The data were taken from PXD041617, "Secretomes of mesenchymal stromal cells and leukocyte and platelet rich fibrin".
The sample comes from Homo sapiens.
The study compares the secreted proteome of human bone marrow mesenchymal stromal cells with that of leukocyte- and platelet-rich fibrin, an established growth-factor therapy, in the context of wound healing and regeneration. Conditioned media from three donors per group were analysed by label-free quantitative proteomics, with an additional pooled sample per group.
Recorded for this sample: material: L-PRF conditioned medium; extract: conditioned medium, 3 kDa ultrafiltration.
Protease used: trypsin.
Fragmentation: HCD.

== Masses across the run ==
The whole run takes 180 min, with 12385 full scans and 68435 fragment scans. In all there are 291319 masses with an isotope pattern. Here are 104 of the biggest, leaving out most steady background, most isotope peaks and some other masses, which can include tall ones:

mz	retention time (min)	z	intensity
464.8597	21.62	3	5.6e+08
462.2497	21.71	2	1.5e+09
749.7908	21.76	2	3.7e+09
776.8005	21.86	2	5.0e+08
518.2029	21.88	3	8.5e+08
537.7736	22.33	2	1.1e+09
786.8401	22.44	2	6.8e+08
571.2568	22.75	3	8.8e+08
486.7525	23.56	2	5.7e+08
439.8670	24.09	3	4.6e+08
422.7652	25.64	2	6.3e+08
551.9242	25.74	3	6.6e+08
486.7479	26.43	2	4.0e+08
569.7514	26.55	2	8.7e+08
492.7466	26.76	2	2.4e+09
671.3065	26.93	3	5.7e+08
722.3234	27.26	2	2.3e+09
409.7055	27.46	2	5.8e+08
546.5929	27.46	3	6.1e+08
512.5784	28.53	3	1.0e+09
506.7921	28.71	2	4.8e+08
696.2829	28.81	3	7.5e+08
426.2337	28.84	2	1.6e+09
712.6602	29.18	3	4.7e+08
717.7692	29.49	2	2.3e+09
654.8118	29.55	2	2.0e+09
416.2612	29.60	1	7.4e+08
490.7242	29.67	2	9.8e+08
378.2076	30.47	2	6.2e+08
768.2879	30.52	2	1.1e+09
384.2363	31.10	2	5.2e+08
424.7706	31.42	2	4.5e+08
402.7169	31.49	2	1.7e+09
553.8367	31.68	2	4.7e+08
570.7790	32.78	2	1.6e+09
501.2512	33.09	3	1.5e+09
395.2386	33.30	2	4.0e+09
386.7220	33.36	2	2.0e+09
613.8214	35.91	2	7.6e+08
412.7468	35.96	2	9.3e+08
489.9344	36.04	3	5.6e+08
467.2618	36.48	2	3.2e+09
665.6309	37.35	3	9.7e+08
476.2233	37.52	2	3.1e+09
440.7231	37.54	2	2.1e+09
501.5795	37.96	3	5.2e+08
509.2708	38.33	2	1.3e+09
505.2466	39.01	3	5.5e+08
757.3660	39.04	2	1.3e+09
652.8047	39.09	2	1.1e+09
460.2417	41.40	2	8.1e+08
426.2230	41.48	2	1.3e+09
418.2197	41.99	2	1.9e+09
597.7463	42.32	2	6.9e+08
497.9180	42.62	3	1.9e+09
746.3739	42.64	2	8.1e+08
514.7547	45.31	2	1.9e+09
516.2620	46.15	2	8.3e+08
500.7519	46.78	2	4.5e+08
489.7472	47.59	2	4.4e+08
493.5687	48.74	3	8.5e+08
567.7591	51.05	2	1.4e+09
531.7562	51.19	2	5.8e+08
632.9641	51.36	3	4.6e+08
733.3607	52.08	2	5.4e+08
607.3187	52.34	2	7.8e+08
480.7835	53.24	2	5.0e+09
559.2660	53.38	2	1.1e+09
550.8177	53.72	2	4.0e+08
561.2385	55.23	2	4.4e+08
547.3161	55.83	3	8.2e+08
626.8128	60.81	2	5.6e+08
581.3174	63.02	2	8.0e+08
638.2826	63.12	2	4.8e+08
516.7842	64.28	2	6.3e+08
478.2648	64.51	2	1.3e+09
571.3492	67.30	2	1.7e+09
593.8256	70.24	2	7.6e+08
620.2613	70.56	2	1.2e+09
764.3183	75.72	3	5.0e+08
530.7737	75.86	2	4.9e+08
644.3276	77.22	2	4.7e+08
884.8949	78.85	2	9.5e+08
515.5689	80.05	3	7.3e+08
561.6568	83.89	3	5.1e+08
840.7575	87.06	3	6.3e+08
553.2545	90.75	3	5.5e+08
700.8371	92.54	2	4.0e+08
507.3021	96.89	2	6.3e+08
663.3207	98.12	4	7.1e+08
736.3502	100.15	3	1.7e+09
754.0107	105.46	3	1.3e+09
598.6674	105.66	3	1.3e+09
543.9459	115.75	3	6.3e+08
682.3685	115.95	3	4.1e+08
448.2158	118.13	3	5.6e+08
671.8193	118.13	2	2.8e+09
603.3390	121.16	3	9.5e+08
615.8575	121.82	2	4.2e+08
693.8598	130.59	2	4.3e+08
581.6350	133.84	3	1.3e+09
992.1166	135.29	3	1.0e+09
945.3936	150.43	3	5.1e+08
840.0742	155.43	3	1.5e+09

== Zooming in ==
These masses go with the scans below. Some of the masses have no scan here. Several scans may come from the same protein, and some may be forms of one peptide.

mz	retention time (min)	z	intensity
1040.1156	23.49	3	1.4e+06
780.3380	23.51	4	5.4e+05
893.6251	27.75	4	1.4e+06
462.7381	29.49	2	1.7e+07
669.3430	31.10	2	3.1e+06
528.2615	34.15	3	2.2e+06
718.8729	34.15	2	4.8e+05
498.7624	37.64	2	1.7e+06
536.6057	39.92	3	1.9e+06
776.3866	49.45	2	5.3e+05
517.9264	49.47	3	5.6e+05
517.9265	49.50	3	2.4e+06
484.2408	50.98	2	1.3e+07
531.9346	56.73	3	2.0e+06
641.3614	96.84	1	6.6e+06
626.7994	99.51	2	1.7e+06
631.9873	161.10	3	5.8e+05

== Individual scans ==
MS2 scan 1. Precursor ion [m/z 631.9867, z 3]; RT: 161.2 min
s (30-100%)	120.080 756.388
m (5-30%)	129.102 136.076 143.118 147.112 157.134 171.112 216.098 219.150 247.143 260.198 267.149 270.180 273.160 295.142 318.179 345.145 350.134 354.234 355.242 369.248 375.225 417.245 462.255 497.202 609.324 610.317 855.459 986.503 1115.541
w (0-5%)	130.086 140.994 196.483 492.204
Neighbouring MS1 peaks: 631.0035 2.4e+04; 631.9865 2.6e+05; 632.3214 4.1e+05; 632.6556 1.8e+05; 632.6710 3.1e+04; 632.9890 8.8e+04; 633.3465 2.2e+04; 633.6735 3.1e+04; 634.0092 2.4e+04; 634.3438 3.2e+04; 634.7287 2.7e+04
Identified fragments:
ion	m/z
imm F	120.08
y1-H2O	129.10
y1-NH3	130.09
a2	143.12
y1	147.11
b2	171.11
internal-SQ	216.10
internal-FV-CO	219.15
internal-FV	247.14
y2	260.20
internal-FF-CO	267.15
internal-FF	295.14
b3	318.18
internal-FSD	350.13
y3	375.23
b4	417.25
y4	462.26
internal-FSQE	492.20
internal-FFSD	497.20
y5	609.32
y6	756.39
y7	855.46
y8	986.50
y9	1115.54
Call: GLFVFSQEMVFFSDLK (0.99)
From: Thrombospondin-1 (THBS1, P07996)

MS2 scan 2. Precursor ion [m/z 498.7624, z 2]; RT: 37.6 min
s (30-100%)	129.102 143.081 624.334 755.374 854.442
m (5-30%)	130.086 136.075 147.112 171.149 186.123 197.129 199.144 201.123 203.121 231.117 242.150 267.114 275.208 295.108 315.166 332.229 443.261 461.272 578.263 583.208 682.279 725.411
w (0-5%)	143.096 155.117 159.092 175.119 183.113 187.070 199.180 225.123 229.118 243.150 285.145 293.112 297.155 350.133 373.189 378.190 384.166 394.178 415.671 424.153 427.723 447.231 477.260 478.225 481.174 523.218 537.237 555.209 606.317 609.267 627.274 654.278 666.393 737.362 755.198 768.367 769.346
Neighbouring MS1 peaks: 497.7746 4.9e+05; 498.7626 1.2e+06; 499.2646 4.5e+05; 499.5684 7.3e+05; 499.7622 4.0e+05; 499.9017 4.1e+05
Identified fragments:
ion	m/z
y1-H2O	129.10
y1-NH3	130.09
imm Y	136.08
b1	143.08
y1	147.11
internal-GK	186.12
internal-EG	187.07
internal-VM-CO	203.12
internal-VM	231.12
b2	242.15
internal-MY-CO	267.11
y2	275.21
internal-YE	293.11
internal-MY	295.11
internal-EGK-H2O	297.16
internal-EGK	315.17
y3	332.23
internal-YEG	350.13
b3	373.19
y6++	378.19
internal-VMY	394.18
internal-MYE	424.15
y7++	427.72
y4-H2O	443.26
y4	461.27
internal-YEGK	478.23
internal-MYEG	481.17
internal-VMYE	523.22
y5-H2O	606.32
y5	624.33
y6-H2O	737.36
y6	755.37
y7	854.44
Call: (+43.01)-VVMYEGKK (0.85); alternatively something else (0.15)
From: Thrombospondin-1 (THBS1, P07996)

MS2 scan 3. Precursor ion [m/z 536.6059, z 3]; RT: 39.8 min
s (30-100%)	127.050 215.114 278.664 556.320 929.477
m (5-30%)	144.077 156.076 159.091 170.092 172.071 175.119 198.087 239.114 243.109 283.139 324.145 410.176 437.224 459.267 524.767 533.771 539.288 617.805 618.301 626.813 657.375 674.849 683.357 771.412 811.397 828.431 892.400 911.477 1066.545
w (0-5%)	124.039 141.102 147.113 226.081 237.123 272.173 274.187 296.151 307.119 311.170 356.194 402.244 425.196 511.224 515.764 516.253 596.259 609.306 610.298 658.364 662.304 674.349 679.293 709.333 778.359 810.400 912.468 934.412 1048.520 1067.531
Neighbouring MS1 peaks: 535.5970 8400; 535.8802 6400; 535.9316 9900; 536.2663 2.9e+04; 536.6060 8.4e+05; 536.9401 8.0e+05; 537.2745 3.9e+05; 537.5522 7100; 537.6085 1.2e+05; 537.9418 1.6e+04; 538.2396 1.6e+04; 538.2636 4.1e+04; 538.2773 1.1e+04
Identified fragments:
ion	m/z
a1	144.08
imm W	159.09
b1	172.07
y1	175.12
a2	215.11
b2-NH3	226.08
internal-HT	239.11
b2	243.11
y2	274.19
y5++	278.66
internal-PGQ	283.14
internal-WH-CO	296.15
internal-WH	324.15
b3	356.19
y3	402.24
internal-HTGN	410.18
internal-WHT	425.20
y4	459.27
y10-H2O++	524.77
y10++	533.77
y5-NH3	539.29
y5	556.32
y11-H2O++	617.81
y11-NH3++	618.30
y11++	626.81
y6	657.38
b5-NH3	662.30
y12-H2O++	674.35
y12-H2O++ iso1	674.85
y12++	683.36
y7	771.41
y8-NH3	811.40
y8	828.43
y9-H2O	911.48
y9	929.48
b8-NH3	934.41
y10-H2O	1048.52
y10	1066.55
Call: (+57.02)-NALWHTGNTPGQVR (0.85); alternatively something else (0.15)
From: Thrombospondin-1 (THBS1, P07996) (or a close relative)

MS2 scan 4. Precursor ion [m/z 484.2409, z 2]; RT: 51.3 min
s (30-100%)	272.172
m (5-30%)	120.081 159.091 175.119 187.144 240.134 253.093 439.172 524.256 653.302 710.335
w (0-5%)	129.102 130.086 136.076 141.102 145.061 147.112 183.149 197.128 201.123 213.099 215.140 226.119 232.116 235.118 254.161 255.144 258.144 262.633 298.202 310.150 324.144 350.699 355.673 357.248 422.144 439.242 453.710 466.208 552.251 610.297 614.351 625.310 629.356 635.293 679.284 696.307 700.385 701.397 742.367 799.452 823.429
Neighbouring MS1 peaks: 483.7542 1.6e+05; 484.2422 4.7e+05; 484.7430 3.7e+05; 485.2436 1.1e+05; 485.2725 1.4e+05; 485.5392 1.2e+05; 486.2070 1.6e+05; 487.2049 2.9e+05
Identified fragments:
ion	m/z
b1	145.06
imm W	159.09
y1	175.12
b2-H2O	240.13
internal-HD	253.09
y2-H2O	254.16
y2-NH3	255.14
b2	258.14
y4++	262.63
y2	272.17
internal-WH	324.14
y5++	355.67
internal-WHD	439.17
y4	524.26
b5	696.31
y5	710.34
y6	823.43
Call: (+43.01)-TLWHDPR (0.90)
From: Thrombospondin-1 (THBS1, P07996) (or a close relative)

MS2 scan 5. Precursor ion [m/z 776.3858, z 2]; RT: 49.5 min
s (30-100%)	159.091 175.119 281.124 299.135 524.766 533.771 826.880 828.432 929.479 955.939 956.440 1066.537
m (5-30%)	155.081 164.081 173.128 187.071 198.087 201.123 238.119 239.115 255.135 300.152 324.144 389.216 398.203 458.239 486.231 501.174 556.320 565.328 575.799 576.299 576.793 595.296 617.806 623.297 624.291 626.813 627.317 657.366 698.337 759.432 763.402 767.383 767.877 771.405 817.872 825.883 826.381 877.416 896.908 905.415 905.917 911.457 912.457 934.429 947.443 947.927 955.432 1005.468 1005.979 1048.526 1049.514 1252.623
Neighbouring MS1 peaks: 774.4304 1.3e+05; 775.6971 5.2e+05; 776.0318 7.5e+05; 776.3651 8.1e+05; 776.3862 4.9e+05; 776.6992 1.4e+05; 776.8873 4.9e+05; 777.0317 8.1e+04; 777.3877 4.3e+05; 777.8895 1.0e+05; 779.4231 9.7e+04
Against scan 3, the neutral mass is about 56.04 Da lighter. Recurring here: that scan's y5, y6, y7, y8, y9, y10, y10++ and y11++. Shifted by that mass: scan 3's b2 to 187.07, b3 to 300.15.
Identified fragments:
ion	m/z
internal-PG	155.08
imm W	159.09
y1	175.12
b2	187.07
internal-HT	239.12
b3	300.15
internal-WH	324.14
a4	458.24
b4	486.23
y10-H2O++	524.77
y10++	533.77
y5	556.32
a5	595.30
y11-H2O++	617.81
b5	623.30
y11++	626.81
y11++ iso1	627.32
y6	657.37
p-H2O++	767.38
p-NH3++	767.88
y7	771.41
y8	828.43
y9-H2O	911.46
y9-NH3	912.46
y9	929.48
y10-H2O	1048.53
y10-NH3	1049.51
y10	1066.54
y11	1252.62
Call: N(+0.98)ALWHTGNTPGQVR (0.98)
From: Thrombospondin-1 (THBS1, P07996) (or a close relative)

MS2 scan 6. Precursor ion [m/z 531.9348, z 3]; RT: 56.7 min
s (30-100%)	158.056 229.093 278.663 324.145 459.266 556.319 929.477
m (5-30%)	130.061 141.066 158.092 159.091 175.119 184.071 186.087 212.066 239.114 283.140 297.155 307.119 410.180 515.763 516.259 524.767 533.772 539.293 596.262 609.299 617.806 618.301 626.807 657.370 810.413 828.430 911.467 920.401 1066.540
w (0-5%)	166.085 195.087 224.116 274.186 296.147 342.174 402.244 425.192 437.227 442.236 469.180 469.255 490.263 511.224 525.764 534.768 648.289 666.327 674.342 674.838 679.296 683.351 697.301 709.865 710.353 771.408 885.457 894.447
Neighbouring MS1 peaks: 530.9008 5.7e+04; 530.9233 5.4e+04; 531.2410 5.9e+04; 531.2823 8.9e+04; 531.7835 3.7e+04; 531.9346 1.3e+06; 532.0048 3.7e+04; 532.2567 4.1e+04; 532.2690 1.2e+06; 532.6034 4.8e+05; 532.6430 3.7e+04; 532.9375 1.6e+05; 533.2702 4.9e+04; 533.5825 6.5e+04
Relative to scan 3, the neutral mass is about 14.01 Da lighter. The peaks in common include scan 3's y6, y7, y8, y9, y10, y10++, y11++ and y12++. Shifted by that mass: scan 3's b1 to 158.06, b2 to 229.09, b3 to 342.17.
Identified fragments:
ion	m/z
a1	130.06
b1	158.06
y1-NH3	158.09
imm W	159.09
y1	175.12
internal-GQ	186.09
b2-NH3	212.07
b2	229.09
internal-HT	239.11
y2	274.19
y5++	278.66
internal-PGQ	283.14
internal-WH-CO	296.15
internal-WH	324.15
b3	342.17
y3	402.24
internal-HTGN	410.18
internal-WHT	425.19
internal-LWH	437.23
y4-NH3	442.24
y4	459.27
b4-NH3	511.22
y10-H2O++	524.77
y10++	533.77
y5-NH3	539.29
y5	556.32
y11-H2O++	617.81
y11-NH3++	618.30
y11++	626.81
b5-NH3	648.29
y6	657.37
y12-H2O++	674.34
y12-NH3++	674.84
y12++	683.35
y13-H2O++	709.87
y7	771.41
y8-H2O	810.41
y8	828.43
y9-H2O	911.47
b8-NH3	920.40
y9	929.48
y10	1066.54
Call: (+43.01)-NALWHTGNTPGQVR (0.85); alternatively something else (0.15)
From: Thrombospondin-1 (THBS1, P07996) (or a close relative)

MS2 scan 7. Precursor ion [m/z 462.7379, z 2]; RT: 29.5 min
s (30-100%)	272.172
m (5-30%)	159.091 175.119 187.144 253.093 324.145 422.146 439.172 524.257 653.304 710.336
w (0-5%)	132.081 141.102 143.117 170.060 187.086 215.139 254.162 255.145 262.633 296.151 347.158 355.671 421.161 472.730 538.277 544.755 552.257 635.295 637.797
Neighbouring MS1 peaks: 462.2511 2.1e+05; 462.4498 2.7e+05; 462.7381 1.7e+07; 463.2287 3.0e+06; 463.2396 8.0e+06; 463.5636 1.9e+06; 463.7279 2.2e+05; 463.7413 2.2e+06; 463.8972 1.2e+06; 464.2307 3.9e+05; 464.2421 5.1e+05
Against scan 4, this peptide measures about 43.01 Da lighter. Recurring here: that scan's y1, y2, y4, y4++, y5 and y5++. Shifted by that mass: that scan's b2 to 215.14, b5 to 653.30.
Identified fragments:
ion	m/z
imm W	159.09
y1	175.12
a2	187.14
b2	215.14
internal-HD	253.09
y2-H2O	254.16
y2-NH3	255.15
y4++	262.63
y2	272.17
internal-WH-CO	296.15
internal-WH	324.15
y5-NH3++	347.16
y5++	355.67
internal-WHD	439.17
y4	524.26
b4	538.28
internal-LWHD	552.26
b5-H2O	635.30
b5	653.30
y5	710.34
Call: TLWHDPR (0.99)
From: Thrombospondin-1 (THBS1, P07996) (or a close relative)

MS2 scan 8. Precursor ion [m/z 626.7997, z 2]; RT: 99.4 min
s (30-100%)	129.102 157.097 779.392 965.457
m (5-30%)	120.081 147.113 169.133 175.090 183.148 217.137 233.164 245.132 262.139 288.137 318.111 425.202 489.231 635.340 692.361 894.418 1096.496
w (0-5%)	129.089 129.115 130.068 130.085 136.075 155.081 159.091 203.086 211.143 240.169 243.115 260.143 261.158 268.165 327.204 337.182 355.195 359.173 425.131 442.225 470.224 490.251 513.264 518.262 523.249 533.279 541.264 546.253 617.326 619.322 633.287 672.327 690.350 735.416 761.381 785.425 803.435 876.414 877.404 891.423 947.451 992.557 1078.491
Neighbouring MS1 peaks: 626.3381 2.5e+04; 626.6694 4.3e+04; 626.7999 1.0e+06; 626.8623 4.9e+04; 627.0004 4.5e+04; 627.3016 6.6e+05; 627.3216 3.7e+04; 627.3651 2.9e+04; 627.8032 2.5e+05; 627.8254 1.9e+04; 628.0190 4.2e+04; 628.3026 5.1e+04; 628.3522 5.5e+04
Identified fragments:
ion	m/z
a1	129.10
y1-NH3	130.09
imm Y	136.08
y1	147.11
internal-GP	155.08
b1	157.10
internal-MA-CO	175.09
internal-PI-CO	183.15
internal-MA	203.09
internal-PI	211.14
a2	260.14
y2	262.14
internal-GPI	268.17
b2	288.14
internal-MAD	318.11
internal-SGPI	355.20
b3	359.17
y3	425.20
internal-PIYD	489.23
y5-H2O	617.33
y5	635.34
y6	692.36
y7-H2O	761.38
y7	779.39
y8-H2O	876.41
y8	894.42
y9-H2O	947.45
y9	965.46
y10-H2O	1078.49
y10	1096.50
Call: (+43.01)-IMADSGPIYDK (0.80); alternatively something else (0.20)
From: Thrombospondin-1 (THBS1, P07996), if the peptide is right

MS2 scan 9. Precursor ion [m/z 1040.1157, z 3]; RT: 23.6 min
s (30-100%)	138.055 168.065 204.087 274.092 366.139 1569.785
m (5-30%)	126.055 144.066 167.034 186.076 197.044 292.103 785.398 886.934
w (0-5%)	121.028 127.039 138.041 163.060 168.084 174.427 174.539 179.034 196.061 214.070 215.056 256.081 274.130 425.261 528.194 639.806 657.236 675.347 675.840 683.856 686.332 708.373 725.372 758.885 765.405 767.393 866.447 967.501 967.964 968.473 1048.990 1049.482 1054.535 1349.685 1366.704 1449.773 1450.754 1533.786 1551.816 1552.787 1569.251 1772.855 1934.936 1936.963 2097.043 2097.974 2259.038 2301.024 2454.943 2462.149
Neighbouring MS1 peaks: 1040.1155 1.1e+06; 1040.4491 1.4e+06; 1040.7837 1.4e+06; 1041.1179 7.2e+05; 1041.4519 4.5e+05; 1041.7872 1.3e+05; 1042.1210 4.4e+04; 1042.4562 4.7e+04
Identified fragments:
ion	m/z
ox HexNAc fragment	138.06
ox HexNAc fragment	144.07
ox HexNAc-2H2O	168.07
ox HexNAc-H2O	186.08
ox HexNAc	204.09
ox NeuAc-H2O	274.09
ox NeuAc	292.10
ox HexHexNAc	366.14
y3	425.26
ox Hex2HexNAc	528.19
ox HexHexNAcNeuAc	657.24
Y0++	683.86
y6	708.37
y7	765.41
Y1++	785.40
y8	866.45
Y2++	886.93
y9	967.50
Y3++	967.96
Y3++ iso1	968.47
Y4++	1048.99
y10	1054.54
Y0	1366.70
Y1	1569.79
Y2	1772.86
Y3	1934.94
Y5	2259.04
Call: VVN(+1751.62)STTGPGEHLR (0.90)
From: Thrombospondin-1 (THBS1, P07996)

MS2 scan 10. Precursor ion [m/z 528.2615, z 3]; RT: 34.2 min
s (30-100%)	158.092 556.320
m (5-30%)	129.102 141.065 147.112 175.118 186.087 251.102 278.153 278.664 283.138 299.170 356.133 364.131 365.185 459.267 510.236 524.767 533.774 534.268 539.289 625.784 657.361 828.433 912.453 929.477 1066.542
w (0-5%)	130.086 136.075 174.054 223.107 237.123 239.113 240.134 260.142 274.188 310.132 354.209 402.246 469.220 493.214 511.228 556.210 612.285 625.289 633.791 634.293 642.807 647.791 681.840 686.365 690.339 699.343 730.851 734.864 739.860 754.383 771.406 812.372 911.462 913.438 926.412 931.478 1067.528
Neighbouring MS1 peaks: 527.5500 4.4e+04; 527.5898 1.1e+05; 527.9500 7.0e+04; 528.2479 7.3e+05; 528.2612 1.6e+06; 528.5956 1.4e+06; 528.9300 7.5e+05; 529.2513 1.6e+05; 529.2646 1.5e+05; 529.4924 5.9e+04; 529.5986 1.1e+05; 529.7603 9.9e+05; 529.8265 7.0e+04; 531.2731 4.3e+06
Relative to scan 3, this peptide measures about 25.03 Da lighter. Shared peaks include scan 3's y5, y5++, y6, y7, y8, y9, y10 and y10++.
Identified fragments:
ion	m/z
a2	158.09
y1	175.12
b2	186.09
internal-HT	239.11
y2	274.19
y5++	278.66
internal-PGQ	283.14
b3	299.17
internal-W(+31.99)H	356.13
y3	402.25
y4	459.27
internal-LW(+31.99)H	469.22
y10-H2O++	524.77
y10++	533.77
y5-NH3	539.29
y5	556.32
y11-NH3++	634.29
y11++	642.81
y6	657.36
y12-H2O++	690.34
y12++	699.34
y13++	734.86
y7-NH3	754.38
y7	771.41
b7	812.37
y8	828.43
y9-H2O	911.46
y9-NH3	912.45
b8	926.41
y9	929.48
y10	1066.54
Call: NALW(+31.99)HTGNTPGQVR (0.90)
From: Thrombospondin-1 (THBS1, P07996) (or a close relative)

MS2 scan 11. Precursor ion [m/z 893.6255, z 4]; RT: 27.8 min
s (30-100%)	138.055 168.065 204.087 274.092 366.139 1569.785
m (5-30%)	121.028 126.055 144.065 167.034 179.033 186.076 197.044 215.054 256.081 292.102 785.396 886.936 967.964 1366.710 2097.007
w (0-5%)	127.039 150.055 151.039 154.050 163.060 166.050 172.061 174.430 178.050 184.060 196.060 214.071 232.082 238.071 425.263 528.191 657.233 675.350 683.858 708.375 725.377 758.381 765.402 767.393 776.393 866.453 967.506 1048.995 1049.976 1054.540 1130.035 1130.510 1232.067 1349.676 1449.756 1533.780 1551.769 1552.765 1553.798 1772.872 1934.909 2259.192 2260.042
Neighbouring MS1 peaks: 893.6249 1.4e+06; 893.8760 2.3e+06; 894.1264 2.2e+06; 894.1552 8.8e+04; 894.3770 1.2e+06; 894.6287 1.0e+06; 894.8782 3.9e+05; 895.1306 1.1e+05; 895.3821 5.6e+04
Identified fragments:
ion	m/z
ox HexNAc fragment	138.06
ox HexNAc fragment	144.07
ox HexNAc-2H2O	168.07
ox HexNAc-H2O	186.08
ox HexNAc	204.09
ox NeuAc-H2O	274.09
ox NeuAc	292.10
ox HexHexNAc	366.14
y3	425.26
ox Hex2HexNAc	528.19
ox HexHexNAcNeuAc	657.23
Y0++	683.86
y6	708.38
y7	765.40
Y1++	785.40
y8	866.45
Y2++	886.94
y9	967.51
Y3++	967.96
Y4++	1049.00
y10	1054.54
Y5++	1130.04
Y0	1366.71
Y1	1569.79
Y2	1772.87
Y3	1934.91
Y4	2097.01
Call: VVN(+2204.77)STTGPGEHLR (0.90)
From: Thrombospondin-1 (THBS1, P07996)

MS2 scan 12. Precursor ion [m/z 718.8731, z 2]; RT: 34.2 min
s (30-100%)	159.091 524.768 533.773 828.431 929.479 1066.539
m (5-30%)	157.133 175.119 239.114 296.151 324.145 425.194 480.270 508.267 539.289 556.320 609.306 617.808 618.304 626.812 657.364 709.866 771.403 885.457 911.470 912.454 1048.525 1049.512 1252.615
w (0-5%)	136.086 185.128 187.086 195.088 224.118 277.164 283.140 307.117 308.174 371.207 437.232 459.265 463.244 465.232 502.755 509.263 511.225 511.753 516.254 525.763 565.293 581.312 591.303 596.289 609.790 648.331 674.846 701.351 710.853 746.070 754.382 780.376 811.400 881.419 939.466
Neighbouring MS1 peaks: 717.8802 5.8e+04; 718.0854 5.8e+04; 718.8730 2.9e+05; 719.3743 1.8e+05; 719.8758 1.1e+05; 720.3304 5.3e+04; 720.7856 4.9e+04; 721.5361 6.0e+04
Relative to scan 3, the neutral mass is about 171.06 Da lighter. Shared peaks include scan 3's y5, y6, y7, y8, y9, y10, y10++ and y11++. Shifted by that mass: that scan's b3 to 185.13 (b2 here).
Identified fragments:
ion	m/z
a2	157.13
imm W	159.09
y1	175.12
b2	185.13
internal-HT	239.11
internal-PGQ	283.14
internal-WH-CO	296.15
internal-WH	324.15
b3	371.21
internal-WHT	425.19
internal-LWH	437.23
y4	459.27
a4	480.27
b4	508.27
y10-H2O++	524.77
y10++	533.77
y5-NH3	539.29
y5	556.32
b5-H2O	591.30
b5	609.31
y11-H2O++	617.81
y11-NH3++	618.30
y11++	626.81
b6-H2O	648.33
y6	657.36
y12-NH3++	674.85
p-H2O++	709.87
y7-NH3	754.38
y7	771.40
b7	780.38
y8-NH3	811.40
y8	828.43
b8	881.42
y9-H2O	911.47
y9-NH3	912.45
y9	929.48
y10-H2O	1048.53
y10-NH3	1049.51
y10	1066.54
y11	1252.62
Call: ALWHTGNTPGQVR (0.99)
From: Thrombospondin-1 (THBS1, P07996) (or a close relative)

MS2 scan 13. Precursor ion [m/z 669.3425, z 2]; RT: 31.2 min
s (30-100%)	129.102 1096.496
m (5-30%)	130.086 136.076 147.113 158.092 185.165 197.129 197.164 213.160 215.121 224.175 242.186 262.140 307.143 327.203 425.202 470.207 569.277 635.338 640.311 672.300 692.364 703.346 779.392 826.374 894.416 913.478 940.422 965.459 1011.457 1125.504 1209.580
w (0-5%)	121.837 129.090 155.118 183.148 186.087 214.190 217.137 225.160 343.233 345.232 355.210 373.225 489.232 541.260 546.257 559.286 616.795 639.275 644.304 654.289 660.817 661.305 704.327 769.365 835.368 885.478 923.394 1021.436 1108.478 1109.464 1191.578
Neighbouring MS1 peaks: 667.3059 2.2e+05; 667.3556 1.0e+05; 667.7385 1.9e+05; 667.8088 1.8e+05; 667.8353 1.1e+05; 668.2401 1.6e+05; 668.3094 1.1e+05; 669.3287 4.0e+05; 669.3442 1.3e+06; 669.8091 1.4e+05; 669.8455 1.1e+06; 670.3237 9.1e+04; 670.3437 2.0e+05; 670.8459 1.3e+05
Identified fragments:
ion	m/z
y1-H2O	129.10
y1-NH3	130.09
imm Y	136.08
y1	147.11
a2	214.19
b2-H2O	224.18
b2-NH3	225.16
b2	242.19
y2	262.14
a3	345.23
b3	373.23
y3	425.20
internal-PIYD	489.23
b5	559.29
y5	635.34
y6	692.36
b7	703.35
y7	779.39
a9	885.48
y8	894.42
b9	913.48
y9	965.46
y10	1096.50
b11	1191.58
y11	1209.58
Call: KIMADSGPIYDK (0.99)
From: Thrombospondin-1 (THBS1, P07996)
Looks chimeric with: LVNANGEAVYC(+57.02)K, charge 2, m/z 669.33; its peaks: b2 213.16, y2 307.14, b3 327.20, y3 470.21, y4 569.28, y5 640.31, y7 826.37, y8 940.42, y9 1011.46, y10 1125.50

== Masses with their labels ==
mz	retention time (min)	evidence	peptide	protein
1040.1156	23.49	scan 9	VVN(+1751.62)STTGPGEHLR	THBS1
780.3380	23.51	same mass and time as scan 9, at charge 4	VVN(+1751.62)STTGPGEHLR	THBS1
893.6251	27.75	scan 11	VVN(+2204.77)STTGPGEHLR	THBS1
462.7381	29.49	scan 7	TLWHDPR	THBS1 (or a close relative)
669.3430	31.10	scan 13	KIMADSGPIYDK	THBS1
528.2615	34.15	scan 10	NALW(+31.99)HTGNTPGQVR	THBS1 (or a close relative)
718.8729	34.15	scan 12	ALWHTGNTPGQVR	THBS1 (or a close relative)
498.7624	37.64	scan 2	(+43.01)-VVMYEGKK	THBS1
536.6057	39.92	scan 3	(+57.02)-NALWHTGNTPGQVR	THBS1 (or a close relative)
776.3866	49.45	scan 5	N(+0.98)ALWHTGNTPGQVR	THBS1 (or a close relative)
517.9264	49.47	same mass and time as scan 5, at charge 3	N(+0.98)ALWHTGNTPGQVR	THBS1 (or a close relative)
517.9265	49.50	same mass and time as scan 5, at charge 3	N(+0.98)ALWHTGNTPGQVR	THBS1 (or a close relative)
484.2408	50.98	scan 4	(+43.01)-TLWHDPR	THBS1 (or a close relative)
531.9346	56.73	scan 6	(+43.01)-NALWHTGNTPGQVR	THBS1 (or a close relative)
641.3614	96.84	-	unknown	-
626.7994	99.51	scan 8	(+43.01)-IMADSGPIYDK (uncertain)	THBS1, if the peptide is right
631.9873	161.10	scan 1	GLFVFSQEMVFFSDLK	THBS1

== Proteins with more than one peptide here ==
- Scans 1, 2, 3, 4, 5, 6, 7, 9, 10, 11, 12 and 13: 7 peptides of Thrombospondin-1 (THBS1, P07996). These scans cover residues 1065-1098, 1123-1141 and 1149-1164 of its 1170 residues. 3 of the peptides could also come from a close relative. Scan 8 may belong here too.